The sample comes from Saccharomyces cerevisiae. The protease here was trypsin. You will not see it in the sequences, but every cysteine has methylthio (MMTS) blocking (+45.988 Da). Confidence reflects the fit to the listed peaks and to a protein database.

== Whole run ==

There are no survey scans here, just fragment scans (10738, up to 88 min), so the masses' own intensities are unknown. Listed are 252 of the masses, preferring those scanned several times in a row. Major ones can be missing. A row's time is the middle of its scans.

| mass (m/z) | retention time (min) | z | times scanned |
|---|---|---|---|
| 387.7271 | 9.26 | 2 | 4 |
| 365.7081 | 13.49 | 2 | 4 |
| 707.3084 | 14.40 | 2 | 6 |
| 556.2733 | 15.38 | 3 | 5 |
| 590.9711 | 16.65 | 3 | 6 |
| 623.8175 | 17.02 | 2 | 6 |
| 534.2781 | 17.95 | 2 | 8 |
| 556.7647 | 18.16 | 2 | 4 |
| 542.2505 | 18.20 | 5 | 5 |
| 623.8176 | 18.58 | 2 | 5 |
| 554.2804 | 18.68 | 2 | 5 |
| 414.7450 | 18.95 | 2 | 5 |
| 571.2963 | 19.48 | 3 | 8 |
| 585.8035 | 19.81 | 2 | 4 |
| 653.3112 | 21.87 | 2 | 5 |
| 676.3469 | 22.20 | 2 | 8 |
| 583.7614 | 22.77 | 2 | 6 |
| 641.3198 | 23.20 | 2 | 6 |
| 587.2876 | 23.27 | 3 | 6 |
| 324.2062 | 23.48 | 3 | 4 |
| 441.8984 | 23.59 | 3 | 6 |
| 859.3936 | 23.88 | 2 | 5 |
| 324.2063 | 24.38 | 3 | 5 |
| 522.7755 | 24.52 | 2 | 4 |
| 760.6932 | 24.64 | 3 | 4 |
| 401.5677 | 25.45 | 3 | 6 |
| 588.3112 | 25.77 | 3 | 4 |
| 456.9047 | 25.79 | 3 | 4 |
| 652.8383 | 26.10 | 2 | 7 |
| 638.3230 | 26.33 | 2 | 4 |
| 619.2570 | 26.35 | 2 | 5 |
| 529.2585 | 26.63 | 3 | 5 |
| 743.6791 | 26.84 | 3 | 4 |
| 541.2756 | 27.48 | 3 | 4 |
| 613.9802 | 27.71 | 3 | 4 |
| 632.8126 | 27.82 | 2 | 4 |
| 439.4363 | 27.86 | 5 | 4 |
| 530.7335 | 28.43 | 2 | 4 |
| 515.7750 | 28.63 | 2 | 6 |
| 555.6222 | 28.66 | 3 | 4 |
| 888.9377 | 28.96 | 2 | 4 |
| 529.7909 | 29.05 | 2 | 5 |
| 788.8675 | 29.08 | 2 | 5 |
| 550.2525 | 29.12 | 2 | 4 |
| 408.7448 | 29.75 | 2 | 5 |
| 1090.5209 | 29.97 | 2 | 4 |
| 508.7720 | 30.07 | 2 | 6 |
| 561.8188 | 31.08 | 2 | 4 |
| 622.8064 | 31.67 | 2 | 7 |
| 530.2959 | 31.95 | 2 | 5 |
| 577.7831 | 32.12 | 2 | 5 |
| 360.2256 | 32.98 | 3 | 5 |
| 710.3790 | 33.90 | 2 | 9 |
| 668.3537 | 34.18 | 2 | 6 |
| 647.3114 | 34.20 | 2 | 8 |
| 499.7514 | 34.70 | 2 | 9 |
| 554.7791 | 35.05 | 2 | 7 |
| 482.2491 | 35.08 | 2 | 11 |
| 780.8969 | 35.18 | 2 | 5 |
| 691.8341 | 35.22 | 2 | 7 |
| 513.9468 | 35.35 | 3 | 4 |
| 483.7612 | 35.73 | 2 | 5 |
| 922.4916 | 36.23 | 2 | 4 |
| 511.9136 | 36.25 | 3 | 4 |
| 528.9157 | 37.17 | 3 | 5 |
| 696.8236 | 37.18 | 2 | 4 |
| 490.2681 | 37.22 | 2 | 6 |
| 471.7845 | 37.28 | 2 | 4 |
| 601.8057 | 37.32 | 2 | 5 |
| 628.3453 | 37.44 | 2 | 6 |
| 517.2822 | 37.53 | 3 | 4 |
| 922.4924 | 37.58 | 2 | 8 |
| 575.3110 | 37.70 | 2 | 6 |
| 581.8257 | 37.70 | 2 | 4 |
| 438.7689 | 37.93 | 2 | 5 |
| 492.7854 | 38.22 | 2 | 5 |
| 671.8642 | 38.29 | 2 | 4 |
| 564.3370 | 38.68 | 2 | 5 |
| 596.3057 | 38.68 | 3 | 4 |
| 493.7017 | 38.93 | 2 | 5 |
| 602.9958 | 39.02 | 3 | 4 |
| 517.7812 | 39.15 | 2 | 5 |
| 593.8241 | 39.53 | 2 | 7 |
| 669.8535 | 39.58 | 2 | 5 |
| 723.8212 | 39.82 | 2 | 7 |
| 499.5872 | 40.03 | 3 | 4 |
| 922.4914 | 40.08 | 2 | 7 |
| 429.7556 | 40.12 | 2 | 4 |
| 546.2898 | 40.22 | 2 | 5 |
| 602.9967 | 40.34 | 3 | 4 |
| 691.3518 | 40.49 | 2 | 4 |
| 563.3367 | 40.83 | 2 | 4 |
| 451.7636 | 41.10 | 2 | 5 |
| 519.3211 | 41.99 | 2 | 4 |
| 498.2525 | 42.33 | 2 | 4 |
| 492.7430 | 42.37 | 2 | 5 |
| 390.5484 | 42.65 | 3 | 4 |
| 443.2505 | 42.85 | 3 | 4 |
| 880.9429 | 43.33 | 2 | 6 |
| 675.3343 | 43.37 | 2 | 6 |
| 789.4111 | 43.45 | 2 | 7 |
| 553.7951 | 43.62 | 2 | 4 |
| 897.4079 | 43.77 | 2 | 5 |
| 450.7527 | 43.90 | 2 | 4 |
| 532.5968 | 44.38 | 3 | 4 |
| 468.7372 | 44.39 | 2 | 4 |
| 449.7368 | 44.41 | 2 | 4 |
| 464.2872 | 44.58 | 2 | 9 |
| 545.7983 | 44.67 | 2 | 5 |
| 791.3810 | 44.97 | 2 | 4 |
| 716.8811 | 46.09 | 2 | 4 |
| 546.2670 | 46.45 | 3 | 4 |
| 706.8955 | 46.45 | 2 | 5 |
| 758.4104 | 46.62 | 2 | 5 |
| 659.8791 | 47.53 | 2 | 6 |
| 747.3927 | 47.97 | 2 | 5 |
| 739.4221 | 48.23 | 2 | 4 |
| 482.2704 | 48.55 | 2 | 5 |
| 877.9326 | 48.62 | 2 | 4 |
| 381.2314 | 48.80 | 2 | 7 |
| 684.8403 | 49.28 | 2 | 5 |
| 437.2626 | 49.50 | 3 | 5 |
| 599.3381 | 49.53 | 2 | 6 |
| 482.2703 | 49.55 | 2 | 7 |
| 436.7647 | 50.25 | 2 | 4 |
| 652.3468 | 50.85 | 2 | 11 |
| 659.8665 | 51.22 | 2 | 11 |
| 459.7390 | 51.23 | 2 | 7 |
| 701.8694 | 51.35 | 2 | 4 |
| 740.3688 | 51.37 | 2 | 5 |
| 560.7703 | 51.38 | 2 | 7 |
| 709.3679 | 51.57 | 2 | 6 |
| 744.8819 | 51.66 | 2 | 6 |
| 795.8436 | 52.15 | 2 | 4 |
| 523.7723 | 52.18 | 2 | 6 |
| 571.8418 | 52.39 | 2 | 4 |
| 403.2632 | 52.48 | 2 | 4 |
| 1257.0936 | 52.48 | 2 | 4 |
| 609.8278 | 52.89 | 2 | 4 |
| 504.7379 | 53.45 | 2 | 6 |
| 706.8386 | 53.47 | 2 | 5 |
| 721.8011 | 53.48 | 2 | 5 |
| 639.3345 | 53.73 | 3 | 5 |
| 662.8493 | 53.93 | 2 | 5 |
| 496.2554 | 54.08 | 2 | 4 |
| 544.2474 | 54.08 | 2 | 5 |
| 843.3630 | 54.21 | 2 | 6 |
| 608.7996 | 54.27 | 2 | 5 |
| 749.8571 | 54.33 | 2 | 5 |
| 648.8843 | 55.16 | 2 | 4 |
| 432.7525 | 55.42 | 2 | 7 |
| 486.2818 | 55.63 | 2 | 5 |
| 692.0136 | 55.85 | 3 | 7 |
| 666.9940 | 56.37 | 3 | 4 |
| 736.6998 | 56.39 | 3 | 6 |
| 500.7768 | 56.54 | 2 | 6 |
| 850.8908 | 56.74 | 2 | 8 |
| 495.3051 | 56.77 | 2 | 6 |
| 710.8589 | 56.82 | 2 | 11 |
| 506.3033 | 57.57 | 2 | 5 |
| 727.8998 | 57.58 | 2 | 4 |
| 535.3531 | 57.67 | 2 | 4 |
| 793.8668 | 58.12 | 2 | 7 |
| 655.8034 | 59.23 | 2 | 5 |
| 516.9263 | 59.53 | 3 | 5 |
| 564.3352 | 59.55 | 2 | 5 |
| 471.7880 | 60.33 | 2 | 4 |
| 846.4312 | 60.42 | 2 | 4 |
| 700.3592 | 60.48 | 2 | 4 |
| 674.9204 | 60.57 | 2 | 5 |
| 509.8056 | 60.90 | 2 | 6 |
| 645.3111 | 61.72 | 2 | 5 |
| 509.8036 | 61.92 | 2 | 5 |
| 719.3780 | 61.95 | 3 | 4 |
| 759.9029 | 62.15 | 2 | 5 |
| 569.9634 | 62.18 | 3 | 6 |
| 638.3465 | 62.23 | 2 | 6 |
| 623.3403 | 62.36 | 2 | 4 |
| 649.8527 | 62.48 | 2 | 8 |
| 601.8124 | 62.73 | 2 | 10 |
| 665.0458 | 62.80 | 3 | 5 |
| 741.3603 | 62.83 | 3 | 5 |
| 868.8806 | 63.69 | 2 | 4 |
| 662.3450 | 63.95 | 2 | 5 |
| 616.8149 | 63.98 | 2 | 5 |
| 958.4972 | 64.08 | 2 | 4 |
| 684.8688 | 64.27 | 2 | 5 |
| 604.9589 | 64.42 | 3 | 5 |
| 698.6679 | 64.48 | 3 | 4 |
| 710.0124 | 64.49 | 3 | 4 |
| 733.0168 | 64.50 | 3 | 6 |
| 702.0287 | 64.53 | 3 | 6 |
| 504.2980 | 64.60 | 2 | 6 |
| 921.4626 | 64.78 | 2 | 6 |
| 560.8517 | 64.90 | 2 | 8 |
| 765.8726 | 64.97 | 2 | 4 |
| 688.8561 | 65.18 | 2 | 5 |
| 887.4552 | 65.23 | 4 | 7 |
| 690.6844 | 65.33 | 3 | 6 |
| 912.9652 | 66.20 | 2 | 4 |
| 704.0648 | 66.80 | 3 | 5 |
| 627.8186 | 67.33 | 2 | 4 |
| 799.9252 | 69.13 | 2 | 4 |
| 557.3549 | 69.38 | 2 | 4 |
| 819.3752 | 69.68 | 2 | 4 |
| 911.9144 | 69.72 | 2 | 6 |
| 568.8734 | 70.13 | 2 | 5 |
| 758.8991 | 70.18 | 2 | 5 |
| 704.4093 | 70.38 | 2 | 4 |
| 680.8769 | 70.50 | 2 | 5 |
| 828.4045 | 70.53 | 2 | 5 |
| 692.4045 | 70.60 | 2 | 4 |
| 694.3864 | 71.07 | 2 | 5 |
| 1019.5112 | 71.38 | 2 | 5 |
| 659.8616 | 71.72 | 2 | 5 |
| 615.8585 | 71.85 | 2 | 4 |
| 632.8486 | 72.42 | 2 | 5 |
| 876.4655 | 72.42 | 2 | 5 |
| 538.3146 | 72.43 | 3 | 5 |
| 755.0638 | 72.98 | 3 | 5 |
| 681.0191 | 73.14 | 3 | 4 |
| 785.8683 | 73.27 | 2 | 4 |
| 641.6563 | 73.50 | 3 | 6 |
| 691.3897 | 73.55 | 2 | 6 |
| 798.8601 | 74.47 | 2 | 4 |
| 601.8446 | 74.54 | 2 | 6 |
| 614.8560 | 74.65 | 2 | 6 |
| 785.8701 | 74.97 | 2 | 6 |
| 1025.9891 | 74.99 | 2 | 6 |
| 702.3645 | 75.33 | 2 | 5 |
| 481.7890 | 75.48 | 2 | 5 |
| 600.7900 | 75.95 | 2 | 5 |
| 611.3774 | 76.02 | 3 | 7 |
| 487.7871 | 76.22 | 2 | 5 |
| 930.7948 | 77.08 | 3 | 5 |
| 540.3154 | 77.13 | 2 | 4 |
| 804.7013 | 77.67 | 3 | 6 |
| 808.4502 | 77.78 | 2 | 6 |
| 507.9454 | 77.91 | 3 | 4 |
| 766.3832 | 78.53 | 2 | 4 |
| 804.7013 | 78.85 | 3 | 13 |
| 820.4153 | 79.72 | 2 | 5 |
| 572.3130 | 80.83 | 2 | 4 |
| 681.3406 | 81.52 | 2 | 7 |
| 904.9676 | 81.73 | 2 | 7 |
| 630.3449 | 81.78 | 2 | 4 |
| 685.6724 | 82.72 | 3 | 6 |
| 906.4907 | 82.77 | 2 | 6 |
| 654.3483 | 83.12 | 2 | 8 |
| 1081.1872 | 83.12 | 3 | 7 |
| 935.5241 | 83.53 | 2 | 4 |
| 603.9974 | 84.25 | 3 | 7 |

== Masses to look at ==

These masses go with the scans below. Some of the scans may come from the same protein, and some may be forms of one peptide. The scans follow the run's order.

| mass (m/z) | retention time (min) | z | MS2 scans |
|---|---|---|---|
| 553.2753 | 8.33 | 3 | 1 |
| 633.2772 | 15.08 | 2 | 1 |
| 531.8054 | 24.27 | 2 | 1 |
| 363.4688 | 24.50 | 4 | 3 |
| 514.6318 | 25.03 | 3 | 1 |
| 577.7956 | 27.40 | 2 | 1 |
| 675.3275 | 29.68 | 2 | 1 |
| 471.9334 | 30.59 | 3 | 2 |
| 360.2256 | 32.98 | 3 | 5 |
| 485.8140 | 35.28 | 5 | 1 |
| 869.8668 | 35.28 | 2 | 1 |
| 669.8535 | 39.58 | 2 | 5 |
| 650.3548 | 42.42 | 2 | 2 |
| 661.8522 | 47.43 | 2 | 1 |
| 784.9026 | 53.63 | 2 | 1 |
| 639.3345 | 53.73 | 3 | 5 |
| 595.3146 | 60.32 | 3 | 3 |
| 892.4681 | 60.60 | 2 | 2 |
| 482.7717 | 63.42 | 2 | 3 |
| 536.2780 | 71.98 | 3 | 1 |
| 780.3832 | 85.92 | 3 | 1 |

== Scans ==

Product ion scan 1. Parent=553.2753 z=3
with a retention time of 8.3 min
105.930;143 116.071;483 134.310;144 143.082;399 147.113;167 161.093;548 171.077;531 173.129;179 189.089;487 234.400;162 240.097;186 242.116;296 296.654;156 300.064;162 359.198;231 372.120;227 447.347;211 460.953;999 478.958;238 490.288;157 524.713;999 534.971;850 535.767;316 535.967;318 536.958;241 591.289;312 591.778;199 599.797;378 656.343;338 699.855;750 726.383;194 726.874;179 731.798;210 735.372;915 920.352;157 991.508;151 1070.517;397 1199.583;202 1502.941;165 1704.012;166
Assignments:
147.113	y1
359.198	y3
726.383	y6
1070.517	y9
535.767	y9++
599.797	y10++
656.343	y11++
699.855	y12++
735.372	y13++
189.089	b2
591.289	y10-NH3++
171.077	b2-H2O
242.116	b3-H2O
161.093	a2
Top hit: STASIQTNERPNPDK 0.99

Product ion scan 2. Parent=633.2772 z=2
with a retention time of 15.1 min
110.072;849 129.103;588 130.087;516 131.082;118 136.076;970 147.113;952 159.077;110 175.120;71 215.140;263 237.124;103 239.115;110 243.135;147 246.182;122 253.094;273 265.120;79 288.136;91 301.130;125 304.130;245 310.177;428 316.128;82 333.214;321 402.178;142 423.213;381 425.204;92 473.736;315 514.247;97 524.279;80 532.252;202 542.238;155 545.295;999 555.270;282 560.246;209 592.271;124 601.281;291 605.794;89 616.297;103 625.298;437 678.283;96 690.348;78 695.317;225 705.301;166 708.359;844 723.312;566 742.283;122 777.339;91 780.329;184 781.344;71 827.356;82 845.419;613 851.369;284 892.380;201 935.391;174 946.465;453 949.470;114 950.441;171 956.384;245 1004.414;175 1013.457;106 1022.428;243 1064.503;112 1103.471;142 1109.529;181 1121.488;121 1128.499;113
Assignments:
147.113	y1
310.177	y2
425.204	y3
524.279	y4
1013.457	y9
1128.499	y10
253.094	b2
742.283	b7
956.384	b9
129.103	y1-H2O
130.087	y1-NH3
949.470	y9-CH4SO
678.283	b7-CH4SO
892.380	b9-CH4SO
601.281	p-CH4SO++
110.072	imm(H)
136.076	imm(Y)
Top hit: HDGAM(+15.99)VDVDYK 0.99

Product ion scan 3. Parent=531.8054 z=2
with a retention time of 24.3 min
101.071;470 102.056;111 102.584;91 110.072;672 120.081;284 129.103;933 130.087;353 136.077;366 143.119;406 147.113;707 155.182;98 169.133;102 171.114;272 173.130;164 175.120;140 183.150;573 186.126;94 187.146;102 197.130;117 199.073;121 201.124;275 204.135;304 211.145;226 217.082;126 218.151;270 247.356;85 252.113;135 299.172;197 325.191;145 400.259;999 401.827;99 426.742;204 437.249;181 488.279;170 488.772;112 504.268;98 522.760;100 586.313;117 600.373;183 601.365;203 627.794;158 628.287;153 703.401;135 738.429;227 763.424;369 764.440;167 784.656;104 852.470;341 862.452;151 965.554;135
Assignments:
147.113	y1
218.151	y2
488.279	y5
601.365	y6
738.429	y7
852.470	y8
426.742	y8++
965.554	y9
211.145	b2
325.191	b3
703.401	b6
129.103	y1-H2O
130.087	y1-NH3
201.124	y2-NH3
183.150	a2
101.071	imm(Q)
110.072	imm(H)
Top hit: PLNHLQAAAK 0.99

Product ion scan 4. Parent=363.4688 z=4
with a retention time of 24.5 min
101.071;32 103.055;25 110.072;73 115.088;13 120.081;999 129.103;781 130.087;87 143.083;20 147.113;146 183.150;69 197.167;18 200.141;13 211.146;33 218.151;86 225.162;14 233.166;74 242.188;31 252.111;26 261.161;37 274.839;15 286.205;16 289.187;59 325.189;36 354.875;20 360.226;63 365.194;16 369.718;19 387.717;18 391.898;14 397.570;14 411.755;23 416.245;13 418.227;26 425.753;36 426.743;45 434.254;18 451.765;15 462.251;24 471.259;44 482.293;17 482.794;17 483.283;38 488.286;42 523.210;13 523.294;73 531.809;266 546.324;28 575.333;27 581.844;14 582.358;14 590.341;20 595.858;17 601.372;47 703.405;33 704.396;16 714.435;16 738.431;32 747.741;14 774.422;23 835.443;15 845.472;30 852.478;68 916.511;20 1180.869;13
Compared with scan 3, the neutral mass is about 388.25 Da heavier. The peaks in common include that scan's y1, y2, y5, y6, y7, y8 and y8++.
Assignments:
147.113	y1
218.151	y2
289.187	y3
360.226	y4
488.286	y5
601.372	y6
738.431	y7
369.718	y7++
852.478	y8
426.743	y8++
483.283	y9++
531.809	y10++
354.875	y10+++
595.858	y11++
397.570	y11+++
261.161	b2
425.753	b7++
482.293	b8++
546.324	b9++
581.844	b10++
129.103	y1-H2O
130.087	y1-NH3
200.141	y2-H2O
471.259	y5-NH3
835.443	y8-NH3
418.227	y8-NH3++
523.294	y10-NH3++
233.166	a2
115.088	int(AA-CO)
143.083	int(AA)
183.150	int(PL-CO)
211.146	int(PL)
242.188	int(LK)
252.111	int(NH)
325.189	int(PLN)
365.194	int(LNH)
462.251	int(PLNH)
575.333	int(PLNHL)
101.071	imm(Q)
110.072	imm(H)
120.081	imm(F)
482.794	b8++ isotope
Top hit: FLKPLNHLQAAAK 0.99

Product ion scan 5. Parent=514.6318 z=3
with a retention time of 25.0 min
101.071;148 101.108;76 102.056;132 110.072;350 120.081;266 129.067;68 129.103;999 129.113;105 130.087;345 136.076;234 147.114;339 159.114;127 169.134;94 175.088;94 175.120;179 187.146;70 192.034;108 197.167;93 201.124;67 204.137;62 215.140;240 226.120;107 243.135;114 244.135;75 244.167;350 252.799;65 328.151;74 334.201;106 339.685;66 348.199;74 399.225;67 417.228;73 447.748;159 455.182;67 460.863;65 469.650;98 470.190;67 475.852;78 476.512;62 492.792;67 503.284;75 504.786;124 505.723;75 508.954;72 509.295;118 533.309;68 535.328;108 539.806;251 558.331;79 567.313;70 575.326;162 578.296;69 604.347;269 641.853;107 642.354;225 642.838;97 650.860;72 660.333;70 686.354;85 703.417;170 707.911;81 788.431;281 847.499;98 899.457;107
Assignments:
147.114	y1
535.328	y5
847.499	y8
492.792	y9++
650.860	y12++
558.331	b5
348.199	b6++
447.748	b8++
539.806	b10++
575.326	b11++
129.103	y1-H2O
130.087	y1-NH3
641.853	y12-H2O++
642.354	y12-NH3++
339.685	b6-NH3++
101.108	a1
508.954	p-NH3+++
101.071	imm(Q)
110.072	imm(H)
120.081	imm(F)
Top hit: KIQTSHAQIAAFVK 0.99

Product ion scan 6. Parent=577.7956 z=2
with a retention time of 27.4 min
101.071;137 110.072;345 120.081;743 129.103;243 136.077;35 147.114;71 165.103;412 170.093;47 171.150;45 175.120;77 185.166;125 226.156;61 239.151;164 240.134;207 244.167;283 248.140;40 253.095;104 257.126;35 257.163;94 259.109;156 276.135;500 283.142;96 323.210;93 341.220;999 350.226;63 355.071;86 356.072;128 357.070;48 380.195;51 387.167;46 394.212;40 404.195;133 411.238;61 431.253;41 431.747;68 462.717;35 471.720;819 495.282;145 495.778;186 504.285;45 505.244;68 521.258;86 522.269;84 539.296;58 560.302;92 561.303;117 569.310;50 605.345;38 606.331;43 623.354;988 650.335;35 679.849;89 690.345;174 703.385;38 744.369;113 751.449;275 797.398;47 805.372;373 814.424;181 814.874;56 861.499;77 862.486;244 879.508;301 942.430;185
Assignments:
175.120	y1
504.285	y4
561.303	y5
690.345	y6
805.372	y7
942.430	y8
471.720	y8++
521.258	y9++
350.226	b3
462.717	y8-H2O++
185.166	a2
110.072	imm(H)
Top hit: LVHDEGEISR 0.99

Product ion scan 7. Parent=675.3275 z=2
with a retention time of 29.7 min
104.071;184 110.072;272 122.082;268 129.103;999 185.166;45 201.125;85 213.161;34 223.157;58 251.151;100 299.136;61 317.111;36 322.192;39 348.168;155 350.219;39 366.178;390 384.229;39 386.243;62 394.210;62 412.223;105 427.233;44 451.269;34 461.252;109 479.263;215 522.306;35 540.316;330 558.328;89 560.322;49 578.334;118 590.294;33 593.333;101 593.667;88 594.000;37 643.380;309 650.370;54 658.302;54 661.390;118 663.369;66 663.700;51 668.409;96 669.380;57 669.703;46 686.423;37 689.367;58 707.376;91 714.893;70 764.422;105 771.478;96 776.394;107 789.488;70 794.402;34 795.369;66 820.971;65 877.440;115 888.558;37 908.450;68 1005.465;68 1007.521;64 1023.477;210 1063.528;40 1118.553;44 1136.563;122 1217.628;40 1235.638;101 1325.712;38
Assignments:
461.252	y4
590.294	y5
689.367	y6
776.394	y7
877.440	y8
1063.528	y9
Top hit: TANWTSVENTAR 0.90

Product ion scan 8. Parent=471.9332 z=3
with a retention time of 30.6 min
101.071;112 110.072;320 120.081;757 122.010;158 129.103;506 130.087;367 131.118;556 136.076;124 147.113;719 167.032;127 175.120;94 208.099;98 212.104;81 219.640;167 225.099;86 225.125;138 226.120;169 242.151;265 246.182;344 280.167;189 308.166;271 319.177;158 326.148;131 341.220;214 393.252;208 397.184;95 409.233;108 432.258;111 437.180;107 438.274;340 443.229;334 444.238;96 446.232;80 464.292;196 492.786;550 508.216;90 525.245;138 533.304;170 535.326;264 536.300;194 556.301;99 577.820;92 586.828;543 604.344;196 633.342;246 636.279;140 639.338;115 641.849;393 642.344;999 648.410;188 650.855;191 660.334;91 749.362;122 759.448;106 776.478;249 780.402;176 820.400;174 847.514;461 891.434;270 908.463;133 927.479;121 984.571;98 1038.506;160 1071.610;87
Relative to scan 5, this peptide measures about 128.10 Da lighter. Shared peaks include that scan's y1, y5, y8, y9++ and y12++.
Assignments:
147.113	y1
246.182	y2
393.252	y3
464.292	y4
535.326	y5
648.410	y6
776.478	y7
847.514	y8
984.571	y9
492.786	y9++
1071.610	y10
536.300	y10++
586.828	y11++
650.855	y12++
242.151	b2
129.103	y1-H2O
130.087	y1-NH3
759.448	y7-NH3
577.820	y11-H2O++
641.849	y12-H2O++
642.344	y12-NH3++
225.125	b2-NH3
749.362	b7-NH3
225.099	int(SH)
326.148	int(TSH)
397.184	int(TSHA)
101.071	imm(Q)
110.072	imm(H)
120.081	imm(F)
Top hit: IQTSHAQIAAFVK 0.99

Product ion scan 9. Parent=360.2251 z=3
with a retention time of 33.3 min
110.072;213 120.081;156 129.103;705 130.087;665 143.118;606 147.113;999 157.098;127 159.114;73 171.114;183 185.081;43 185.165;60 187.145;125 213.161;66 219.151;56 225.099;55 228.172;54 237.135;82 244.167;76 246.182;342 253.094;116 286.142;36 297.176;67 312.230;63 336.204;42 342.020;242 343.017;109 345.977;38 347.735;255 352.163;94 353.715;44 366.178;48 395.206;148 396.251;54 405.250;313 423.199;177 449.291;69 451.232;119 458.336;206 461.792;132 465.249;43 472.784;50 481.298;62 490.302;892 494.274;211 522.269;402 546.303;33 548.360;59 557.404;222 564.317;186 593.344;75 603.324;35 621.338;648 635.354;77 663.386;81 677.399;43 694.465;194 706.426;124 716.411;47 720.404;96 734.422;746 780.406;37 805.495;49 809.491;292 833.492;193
Assignments:
147.113	y1
246.182	y2
458.336	y4
557.404	y5
694.465	y6
347.735	y6++
809.491	y7
405.250	y7++
461.792	y8++
490.302	y9++
157.098	b2
522.269	b5
621.338	b6
720.404	b7
833.492	b8
130.087	y1-NH3
228.172	y2-H2O
481.298	y9-H2O++
603.324	b6-H2O
129.103	a2
494.274	a5
593.344	a6
805.495	a8
143.118	int(GL-CO)
171.114	int(GL)
185.165	int(VL-CO)
213.161	int(VL)
225.099	int(DH-CO)
237.135	int(HV)
253.094	int(DH)
286.142	int(GLD)
312.230	int(VVL)
336.204	int(HVV)
352.163	int(DHV)
366.178	int(LDH)
423.199	int(GLDH)
449.291	int(HVVL)
451.232	int(DHVV)
465.249	int(LDHV)
110.072	imm(H)
Top hit: VGLDHVVLVK 0.99

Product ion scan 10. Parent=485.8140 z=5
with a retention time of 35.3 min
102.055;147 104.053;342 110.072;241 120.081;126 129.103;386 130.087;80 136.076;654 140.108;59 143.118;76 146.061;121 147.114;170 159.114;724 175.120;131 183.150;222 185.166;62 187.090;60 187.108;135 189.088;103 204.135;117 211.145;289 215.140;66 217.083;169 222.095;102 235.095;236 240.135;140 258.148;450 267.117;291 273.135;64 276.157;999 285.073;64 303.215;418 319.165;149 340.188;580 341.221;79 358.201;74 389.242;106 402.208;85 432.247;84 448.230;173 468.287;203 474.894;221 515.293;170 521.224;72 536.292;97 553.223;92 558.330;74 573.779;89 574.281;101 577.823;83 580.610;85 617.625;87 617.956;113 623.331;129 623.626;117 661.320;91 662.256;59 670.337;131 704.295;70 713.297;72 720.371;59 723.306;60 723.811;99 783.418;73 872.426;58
Assignments:
175.120	y1
303.215	y2
515.293	y4
258.148	y4++
580.610	y14+++
623.626	y15+++
661.320	y16+++
267.117	a2
102.055	imm(E)
104.053	imm(M)
110.072	imm(H)
136.076	imm(Y)
Top hit: MYCIEDTHLTQNYHDPDKR 0.90

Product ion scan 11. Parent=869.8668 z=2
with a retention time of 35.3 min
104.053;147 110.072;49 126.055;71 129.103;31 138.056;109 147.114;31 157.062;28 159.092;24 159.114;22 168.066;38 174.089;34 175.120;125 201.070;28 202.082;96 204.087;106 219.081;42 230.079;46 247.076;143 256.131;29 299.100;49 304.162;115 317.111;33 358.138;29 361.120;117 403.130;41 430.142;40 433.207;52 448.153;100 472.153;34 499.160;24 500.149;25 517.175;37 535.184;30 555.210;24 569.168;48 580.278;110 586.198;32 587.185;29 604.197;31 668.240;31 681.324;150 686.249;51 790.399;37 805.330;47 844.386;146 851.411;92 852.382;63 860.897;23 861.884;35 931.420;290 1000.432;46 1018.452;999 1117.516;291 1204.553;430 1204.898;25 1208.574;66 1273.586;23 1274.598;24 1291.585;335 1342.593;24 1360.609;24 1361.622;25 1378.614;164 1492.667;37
Assignments:
175.120	y1
304.162	y2
433.207	y3
580.278	y4
681.324	y5
844.386	y6
931.420	y7
1018.452	y8
1117.516	y9
1204.553	y10
1291.585	y11
1378.614	y12
1492.667	y13
247.076	b2
361.120	b3
448.153	b4
535.184	b5
1000.432	y8-H2O
1273.586	y11-H2O
1360.609	y12-H2O
430.142	b4-H2O
517.175	b5-H2O
219.081	a2
174.089	int(NS-CO)
202.082	int(NS)
230.079	int(DN)
299.100	int(DNS-H2O)
317.111	int(DNS)
104.053	imm(M)
1274.598	y11-H2O isotope
1361.622	y12-H2O isotope
Top hit: MDNSSSVSSYTFEER 0.99

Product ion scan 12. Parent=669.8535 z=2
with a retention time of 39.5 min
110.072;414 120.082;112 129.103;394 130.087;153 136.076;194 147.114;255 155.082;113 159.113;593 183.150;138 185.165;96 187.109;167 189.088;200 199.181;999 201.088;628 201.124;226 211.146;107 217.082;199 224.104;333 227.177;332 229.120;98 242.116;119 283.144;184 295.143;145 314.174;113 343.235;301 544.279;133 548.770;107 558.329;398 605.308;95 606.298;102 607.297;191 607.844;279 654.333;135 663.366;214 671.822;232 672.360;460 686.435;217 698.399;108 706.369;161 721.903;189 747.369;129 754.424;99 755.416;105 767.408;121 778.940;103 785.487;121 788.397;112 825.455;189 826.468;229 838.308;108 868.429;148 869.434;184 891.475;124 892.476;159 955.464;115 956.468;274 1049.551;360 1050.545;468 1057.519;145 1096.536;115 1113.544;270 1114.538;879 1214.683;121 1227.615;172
Assignments:
147.114	y1
343.235	y3
605.308	y5
227.177	b2
129.103	y1-H2O
130.087	y1-NH3
199.181	a2
136.076	imm(Y)
Top hit: ILGTSYVM(+15.99)DPVK 0.90

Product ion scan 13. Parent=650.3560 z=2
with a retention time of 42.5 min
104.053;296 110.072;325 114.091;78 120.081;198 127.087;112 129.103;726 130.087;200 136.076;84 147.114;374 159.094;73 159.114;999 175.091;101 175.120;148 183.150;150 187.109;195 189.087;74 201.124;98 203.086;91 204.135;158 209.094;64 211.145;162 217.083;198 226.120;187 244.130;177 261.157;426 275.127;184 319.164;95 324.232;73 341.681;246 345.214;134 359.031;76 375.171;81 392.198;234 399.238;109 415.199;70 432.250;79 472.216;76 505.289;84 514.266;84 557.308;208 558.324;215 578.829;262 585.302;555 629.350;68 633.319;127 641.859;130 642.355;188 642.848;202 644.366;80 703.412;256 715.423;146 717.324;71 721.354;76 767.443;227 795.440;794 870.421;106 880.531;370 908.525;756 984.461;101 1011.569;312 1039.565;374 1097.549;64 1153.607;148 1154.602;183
Assignments:
147.114	y1
261.157	y2
392.198	y3
715.423	y6
415.199	b3
472.216	b4
585.302	b5
341.681	b6++
795.440	b7
908.525	b8
1039.565	b9
1153.607	b10
129.103	y1-H2O
130.087	y1-NH3
244.130	y2-NH3
375.171	y3-NH3
557.308	a5
767.443	a7
880.531	a8
1011.569	a9
324.232	int(IPL)
104.053	imm(M)
1154.602	b10 isotope
Top hit: REEGIPLLMNK 0.99

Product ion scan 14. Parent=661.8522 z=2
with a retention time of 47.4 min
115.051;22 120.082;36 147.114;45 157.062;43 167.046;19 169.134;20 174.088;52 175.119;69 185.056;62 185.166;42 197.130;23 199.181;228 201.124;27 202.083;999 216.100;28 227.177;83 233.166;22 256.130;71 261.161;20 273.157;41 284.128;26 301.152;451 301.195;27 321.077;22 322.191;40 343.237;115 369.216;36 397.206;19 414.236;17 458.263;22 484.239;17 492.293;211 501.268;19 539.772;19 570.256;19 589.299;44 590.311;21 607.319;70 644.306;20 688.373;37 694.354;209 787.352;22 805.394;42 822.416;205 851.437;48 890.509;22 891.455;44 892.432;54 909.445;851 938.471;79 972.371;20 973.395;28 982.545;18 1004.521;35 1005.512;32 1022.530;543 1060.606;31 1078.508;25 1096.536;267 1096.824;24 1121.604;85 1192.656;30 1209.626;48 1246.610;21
Relative to scan 12, this peptide measures about 16.00 Da lighter. Shared peaks include that scan's b2, y1 and y3. Shifted by that mass: scan 12's y5 to 589.299.
Assignments:
147.114	y1
343.237	y3
458.263	y4
589.299	y5
688.373	y6
851.437	y7
938.471	y8
1096.536	y10
1209.626	y11
227.177	b2
539.772	y10-H2O++
199.181	a2
Top hit: ILGTSYVMDPVK 0.99

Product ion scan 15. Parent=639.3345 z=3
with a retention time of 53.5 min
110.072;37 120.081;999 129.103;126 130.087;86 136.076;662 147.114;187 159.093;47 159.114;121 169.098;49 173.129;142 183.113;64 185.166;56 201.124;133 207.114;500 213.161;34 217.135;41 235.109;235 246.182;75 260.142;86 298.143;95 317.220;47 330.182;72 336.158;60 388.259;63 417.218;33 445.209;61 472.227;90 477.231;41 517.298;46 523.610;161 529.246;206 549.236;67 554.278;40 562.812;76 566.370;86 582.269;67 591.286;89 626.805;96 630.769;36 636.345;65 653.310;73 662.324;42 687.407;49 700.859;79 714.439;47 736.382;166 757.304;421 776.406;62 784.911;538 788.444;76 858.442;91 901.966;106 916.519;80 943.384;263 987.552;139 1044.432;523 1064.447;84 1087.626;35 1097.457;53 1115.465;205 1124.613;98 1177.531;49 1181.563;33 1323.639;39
Assignments:
147.114	y1
246.182	y2
317.220	y3
159.114	y3++
388.259	y4
517.298	y5
687.407	y7
916.519	y9
987.552	y10
1124.613	y11
562.812	y11++
636.345	y12++
700.859	y13++
736.382	y14++
784.911	y15++
523.610	y15+++
858.442	y16++
901.966	y17++
201.124	b2
129.103	y1-H2O
130.087	y1-NH3
776.406	y15-NH3++
183.113	b2-H2O
330.182	b3-H2O
173.129	a2
169.098	int(PA)
207.114	int(SF-CO)
235.109	int(SF)
298.143	int(PAE)
445.209	int(FPAE)
582.269	int(PAEFH)
653.310	int(PAEFHA)
110.072	imm(H)
120.081	imm(F)
Top hit: ISFPAEFHAQTAVEAAVK 0.99

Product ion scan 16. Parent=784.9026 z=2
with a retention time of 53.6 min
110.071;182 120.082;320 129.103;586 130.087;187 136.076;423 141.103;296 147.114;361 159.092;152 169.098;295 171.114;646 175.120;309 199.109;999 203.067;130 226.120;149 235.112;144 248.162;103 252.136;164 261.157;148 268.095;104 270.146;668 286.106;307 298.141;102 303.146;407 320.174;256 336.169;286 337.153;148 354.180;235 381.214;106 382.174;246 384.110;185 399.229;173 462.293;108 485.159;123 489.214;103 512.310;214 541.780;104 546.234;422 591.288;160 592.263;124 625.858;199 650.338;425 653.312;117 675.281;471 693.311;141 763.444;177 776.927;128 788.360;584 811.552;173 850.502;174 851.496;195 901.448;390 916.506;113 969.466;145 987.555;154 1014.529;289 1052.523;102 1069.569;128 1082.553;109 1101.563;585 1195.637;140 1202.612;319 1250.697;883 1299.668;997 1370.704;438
Against scan 15, this peptide measures about 347.19 Da lighter. Shared peaks include that scan's y1, y9 and y10.
Assignments:
147.114	y1
916.506	y9
987.555	y10
169.098	b2
298.141	b3
653.312	b6
1052.523	b10
591.288	b11++
129.103	y1-H2O
130.087	y1-NH3
141.103	a2
270.146	a3
110.071	imm(H)
120.082	imm(F)
Top hit: PAEFHAQTAVEAAVK 0.80

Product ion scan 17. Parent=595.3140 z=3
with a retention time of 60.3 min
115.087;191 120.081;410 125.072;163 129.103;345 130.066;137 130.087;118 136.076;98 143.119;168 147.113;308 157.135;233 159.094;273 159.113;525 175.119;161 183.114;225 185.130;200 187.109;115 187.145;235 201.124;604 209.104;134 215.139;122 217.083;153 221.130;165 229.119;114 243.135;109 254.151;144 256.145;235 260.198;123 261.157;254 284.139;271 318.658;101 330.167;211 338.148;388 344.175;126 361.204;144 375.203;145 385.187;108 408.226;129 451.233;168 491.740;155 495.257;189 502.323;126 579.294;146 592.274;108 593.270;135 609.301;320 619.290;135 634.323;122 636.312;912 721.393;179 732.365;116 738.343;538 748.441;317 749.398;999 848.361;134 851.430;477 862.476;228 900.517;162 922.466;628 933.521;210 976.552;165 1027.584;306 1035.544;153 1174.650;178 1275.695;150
Assignments:
147.113	y1
261.157	y2
408.226	y3
495.257	y4
609.301	y5
738.343	y6
851.430	y7
922.466	y8
1035.544	y9
209.104	b2
338.148	b3
451.233	b4
579.294	b5
636.312	b6
318.658	b6++
749.398	b7
375.203	b7++
862.476	b8
933.521	b9
129.103	y1-H2O
130.087	y1-NH3
592.274	y5-NH3
619.290	b6-NH3
732.365	b7-NH3
157.135	int(IA-CO)
185.130	int(IA)
215.139	int(EI-CO)
243.135	int(EI)
120.081	imm(F)
Top hit: AHEIQGIIALENSFNK 0.99

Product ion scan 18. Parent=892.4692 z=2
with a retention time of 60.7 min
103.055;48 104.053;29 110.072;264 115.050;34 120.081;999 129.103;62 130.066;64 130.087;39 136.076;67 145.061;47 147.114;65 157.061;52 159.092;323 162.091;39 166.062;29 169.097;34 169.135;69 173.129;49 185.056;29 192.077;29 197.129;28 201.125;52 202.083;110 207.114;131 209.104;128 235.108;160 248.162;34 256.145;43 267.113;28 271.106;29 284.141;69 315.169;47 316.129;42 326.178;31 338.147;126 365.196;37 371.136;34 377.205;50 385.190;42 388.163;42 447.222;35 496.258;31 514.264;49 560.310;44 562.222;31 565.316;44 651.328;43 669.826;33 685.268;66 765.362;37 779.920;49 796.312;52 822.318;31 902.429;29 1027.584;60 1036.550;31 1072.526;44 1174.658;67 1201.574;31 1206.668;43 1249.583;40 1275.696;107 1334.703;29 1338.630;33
Same neutral mass as scan 17, in a different charge state and at about the same time. Recurring here: that scan's b2, b3 and y1.
Assignments:
147.114	y1
209.104	b2
338.147	b3
129.103	y1-H2O
130.087	y1-NH3
779.920	y14-NH3++
110.072	imm(H)
120.081	imm(F)
Top hit: AHEIQGIIALENSFNK 0.60

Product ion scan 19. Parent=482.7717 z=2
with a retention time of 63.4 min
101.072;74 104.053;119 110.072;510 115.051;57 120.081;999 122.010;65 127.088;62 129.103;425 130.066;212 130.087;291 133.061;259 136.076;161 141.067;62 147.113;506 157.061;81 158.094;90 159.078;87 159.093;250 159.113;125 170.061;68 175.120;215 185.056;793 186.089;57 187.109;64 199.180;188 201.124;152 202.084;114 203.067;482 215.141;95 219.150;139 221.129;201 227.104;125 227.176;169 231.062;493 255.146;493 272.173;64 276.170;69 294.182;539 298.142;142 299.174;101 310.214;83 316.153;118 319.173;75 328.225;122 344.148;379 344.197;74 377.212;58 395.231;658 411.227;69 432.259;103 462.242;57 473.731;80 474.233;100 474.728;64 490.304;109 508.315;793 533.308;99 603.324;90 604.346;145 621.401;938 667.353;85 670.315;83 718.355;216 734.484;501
Assignments:
147.113	y1
294.182	y2
395.231	y3
508.315	y4
621.401	y5
734.484	y6
231.062	b2
344.148	b3
129.103	y1-H2O
130.087	y1-NH3
276.170	y2-H2O
490.304	y4-H2O
203.067	a2
316.153	a3
199.180	int(LL-CO)
215.141	int(LT)
227.176	int(LL)
310.214	int(LLT-H2O)
328.225	int(LLT)
120.081	imm(F)
Top hit: DDLLLTFK 0.99

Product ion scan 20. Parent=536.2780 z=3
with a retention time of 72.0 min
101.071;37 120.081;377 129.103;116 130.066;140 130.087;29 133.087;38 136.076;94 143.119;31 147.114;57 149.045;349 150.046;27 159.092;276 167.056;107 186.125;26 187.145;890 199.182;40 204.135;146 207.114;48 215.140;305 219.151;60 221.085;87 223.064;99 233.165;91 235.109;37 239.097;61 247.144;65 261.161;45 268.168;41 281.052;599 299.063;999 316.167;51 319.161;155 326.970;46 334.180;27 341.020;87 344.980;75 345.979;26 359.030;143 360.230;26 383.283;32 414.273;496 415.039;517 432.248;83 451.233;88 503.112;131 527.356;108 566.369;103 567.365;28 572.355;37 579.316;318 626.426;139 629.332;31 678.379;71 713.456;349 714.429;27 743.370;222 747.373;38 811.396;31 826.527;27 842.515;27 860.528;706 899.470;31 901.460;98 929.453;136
Assignments:
147.114	y1
204.135	y2
319.161	y3
432.248	y4
579.316	y5
678.379	y6
747.373	y12++
383.283	b3
629.332	b5
743.370	b6
929.453	b7
129.103	y1-H2O
130.087	y1-NH3
186.125	y2-H2O
199.182	a2
901.460	a7
360.230	int(VFL)
120.081	imm(F)
159.092	imm(W)
Top hit: ILRPCNWVFLDGK 0.99

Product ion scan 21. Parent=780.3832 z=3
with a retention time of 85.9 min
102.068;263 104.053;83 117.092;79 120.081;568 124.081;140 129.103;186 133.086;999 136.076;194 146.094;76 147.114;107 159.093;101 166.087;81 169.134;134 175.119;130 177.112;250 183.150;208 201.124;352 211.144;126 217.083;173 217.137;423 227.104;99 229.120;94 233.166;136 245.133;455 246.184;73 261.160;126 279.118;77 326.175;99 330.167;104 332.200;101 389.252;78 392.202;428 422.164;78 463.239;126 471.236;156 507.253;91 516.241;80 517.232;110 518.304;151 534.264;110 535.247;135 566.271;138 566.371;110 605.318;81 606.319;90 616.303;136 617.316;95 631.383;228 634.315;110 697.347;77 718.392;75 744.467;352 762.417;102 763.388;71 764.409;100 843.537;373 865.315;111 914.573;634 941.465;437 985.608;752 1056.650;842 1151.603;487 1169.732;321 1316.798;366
Assignments:
175.119	y1
697.347	y5
941.465	y7
471.236	y7++
1151.603	y9
229.120	b2
865.315	b7
566.271	y4-NH3
201.124	a2
120.081	imm(F)
136.076	imm(Y)
Top hit: DIDEYDNPLLPLPFNFNFR 0.90

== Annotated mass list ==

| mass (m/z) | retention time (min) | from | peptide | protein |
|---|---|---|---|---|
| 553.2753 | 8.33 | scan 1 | STASIQTNERPNPDK | PDH1 |
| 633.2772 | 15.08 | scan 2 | HDGAM(+15.99)VDVDYK | RGI2 |
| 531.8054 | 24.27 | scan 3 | PLNHLQAAAK | PEX11 |
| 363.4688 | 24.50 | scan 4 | FLKPLNHLQAAAK | PEX11 |
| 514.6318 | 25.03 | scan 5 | KIQTSHAQIAAFVK | PEX11 |
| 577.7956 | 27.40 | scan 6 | LVHDEGEISR | MRPS17 |
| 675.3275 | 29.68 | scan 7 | TANWTSVENTAR | SRP101 |
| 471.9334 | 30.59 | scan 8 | IQTSHAQIAAFVK | PEX11 |
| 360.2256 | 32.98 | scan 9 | VGLDHVVLVK | PDH1 |
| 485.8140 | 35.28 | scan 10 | MYCIEDTHLTQNYHDPDKR | PDH1 |
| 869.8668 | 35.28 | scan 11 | MDNSSSVSSYTFEER | IMO32 |
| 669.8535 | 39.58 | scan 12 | ILGTSYVM(+15.99)DPVK | PDH1 |
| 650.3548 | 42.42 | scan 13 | REEGIPLLMNK | PDH1 |
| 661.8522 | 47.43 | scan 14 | ILGTSYVMDPVK | PDH1 |
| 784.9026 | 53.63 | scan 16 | PAEFHAQTAVEAAVK (uncertain) | PDH1, if the peptide is right |
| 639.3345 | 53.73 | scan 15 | ISFPAEFHAQTAVEAAVK | PDH1 |
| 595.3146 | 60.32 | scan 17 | AHEIQGIIALENSFNK | PDH1 |
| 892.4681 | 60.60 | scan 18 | AHEIQGIIALENSFNK (uncertain) | PDH1, if the peptide is right |
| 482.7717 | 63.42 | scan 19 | DDLLLTFK | ERG5 |
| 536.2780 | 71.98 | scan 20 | ILRPCNWVFLDGK | ERG5 |
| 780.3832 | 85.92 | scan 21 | DIDEYDNPLLPLPFNFNFR | MPM1 |

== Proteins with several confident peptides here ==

- Scans 1, 9, 10, 12, 13, 14, 15 and 17: 7 peptides of Probable 2-methylcitrate dehydratase (PDH1, Q12428). These scans cover residues 25-39, 101-112, 179-204, 316-333, 414-432 and 463-473 of its 516 residues. Scans 16 and 18 may belong here too.
- Scans 3, 4, 5 and 8: 4 peptides of Peroxisomal membrane protein PMP27 (PEX11, Q12462). These scans cover residues 64-76 and 149-162 of its 236 residues.
- Scans 19 and 20: 2 peptides of C-22 sterol desaturase ERG5 (ERG5, P54781). These scans cover residues 145-157 and 520-527 of its 538 residues.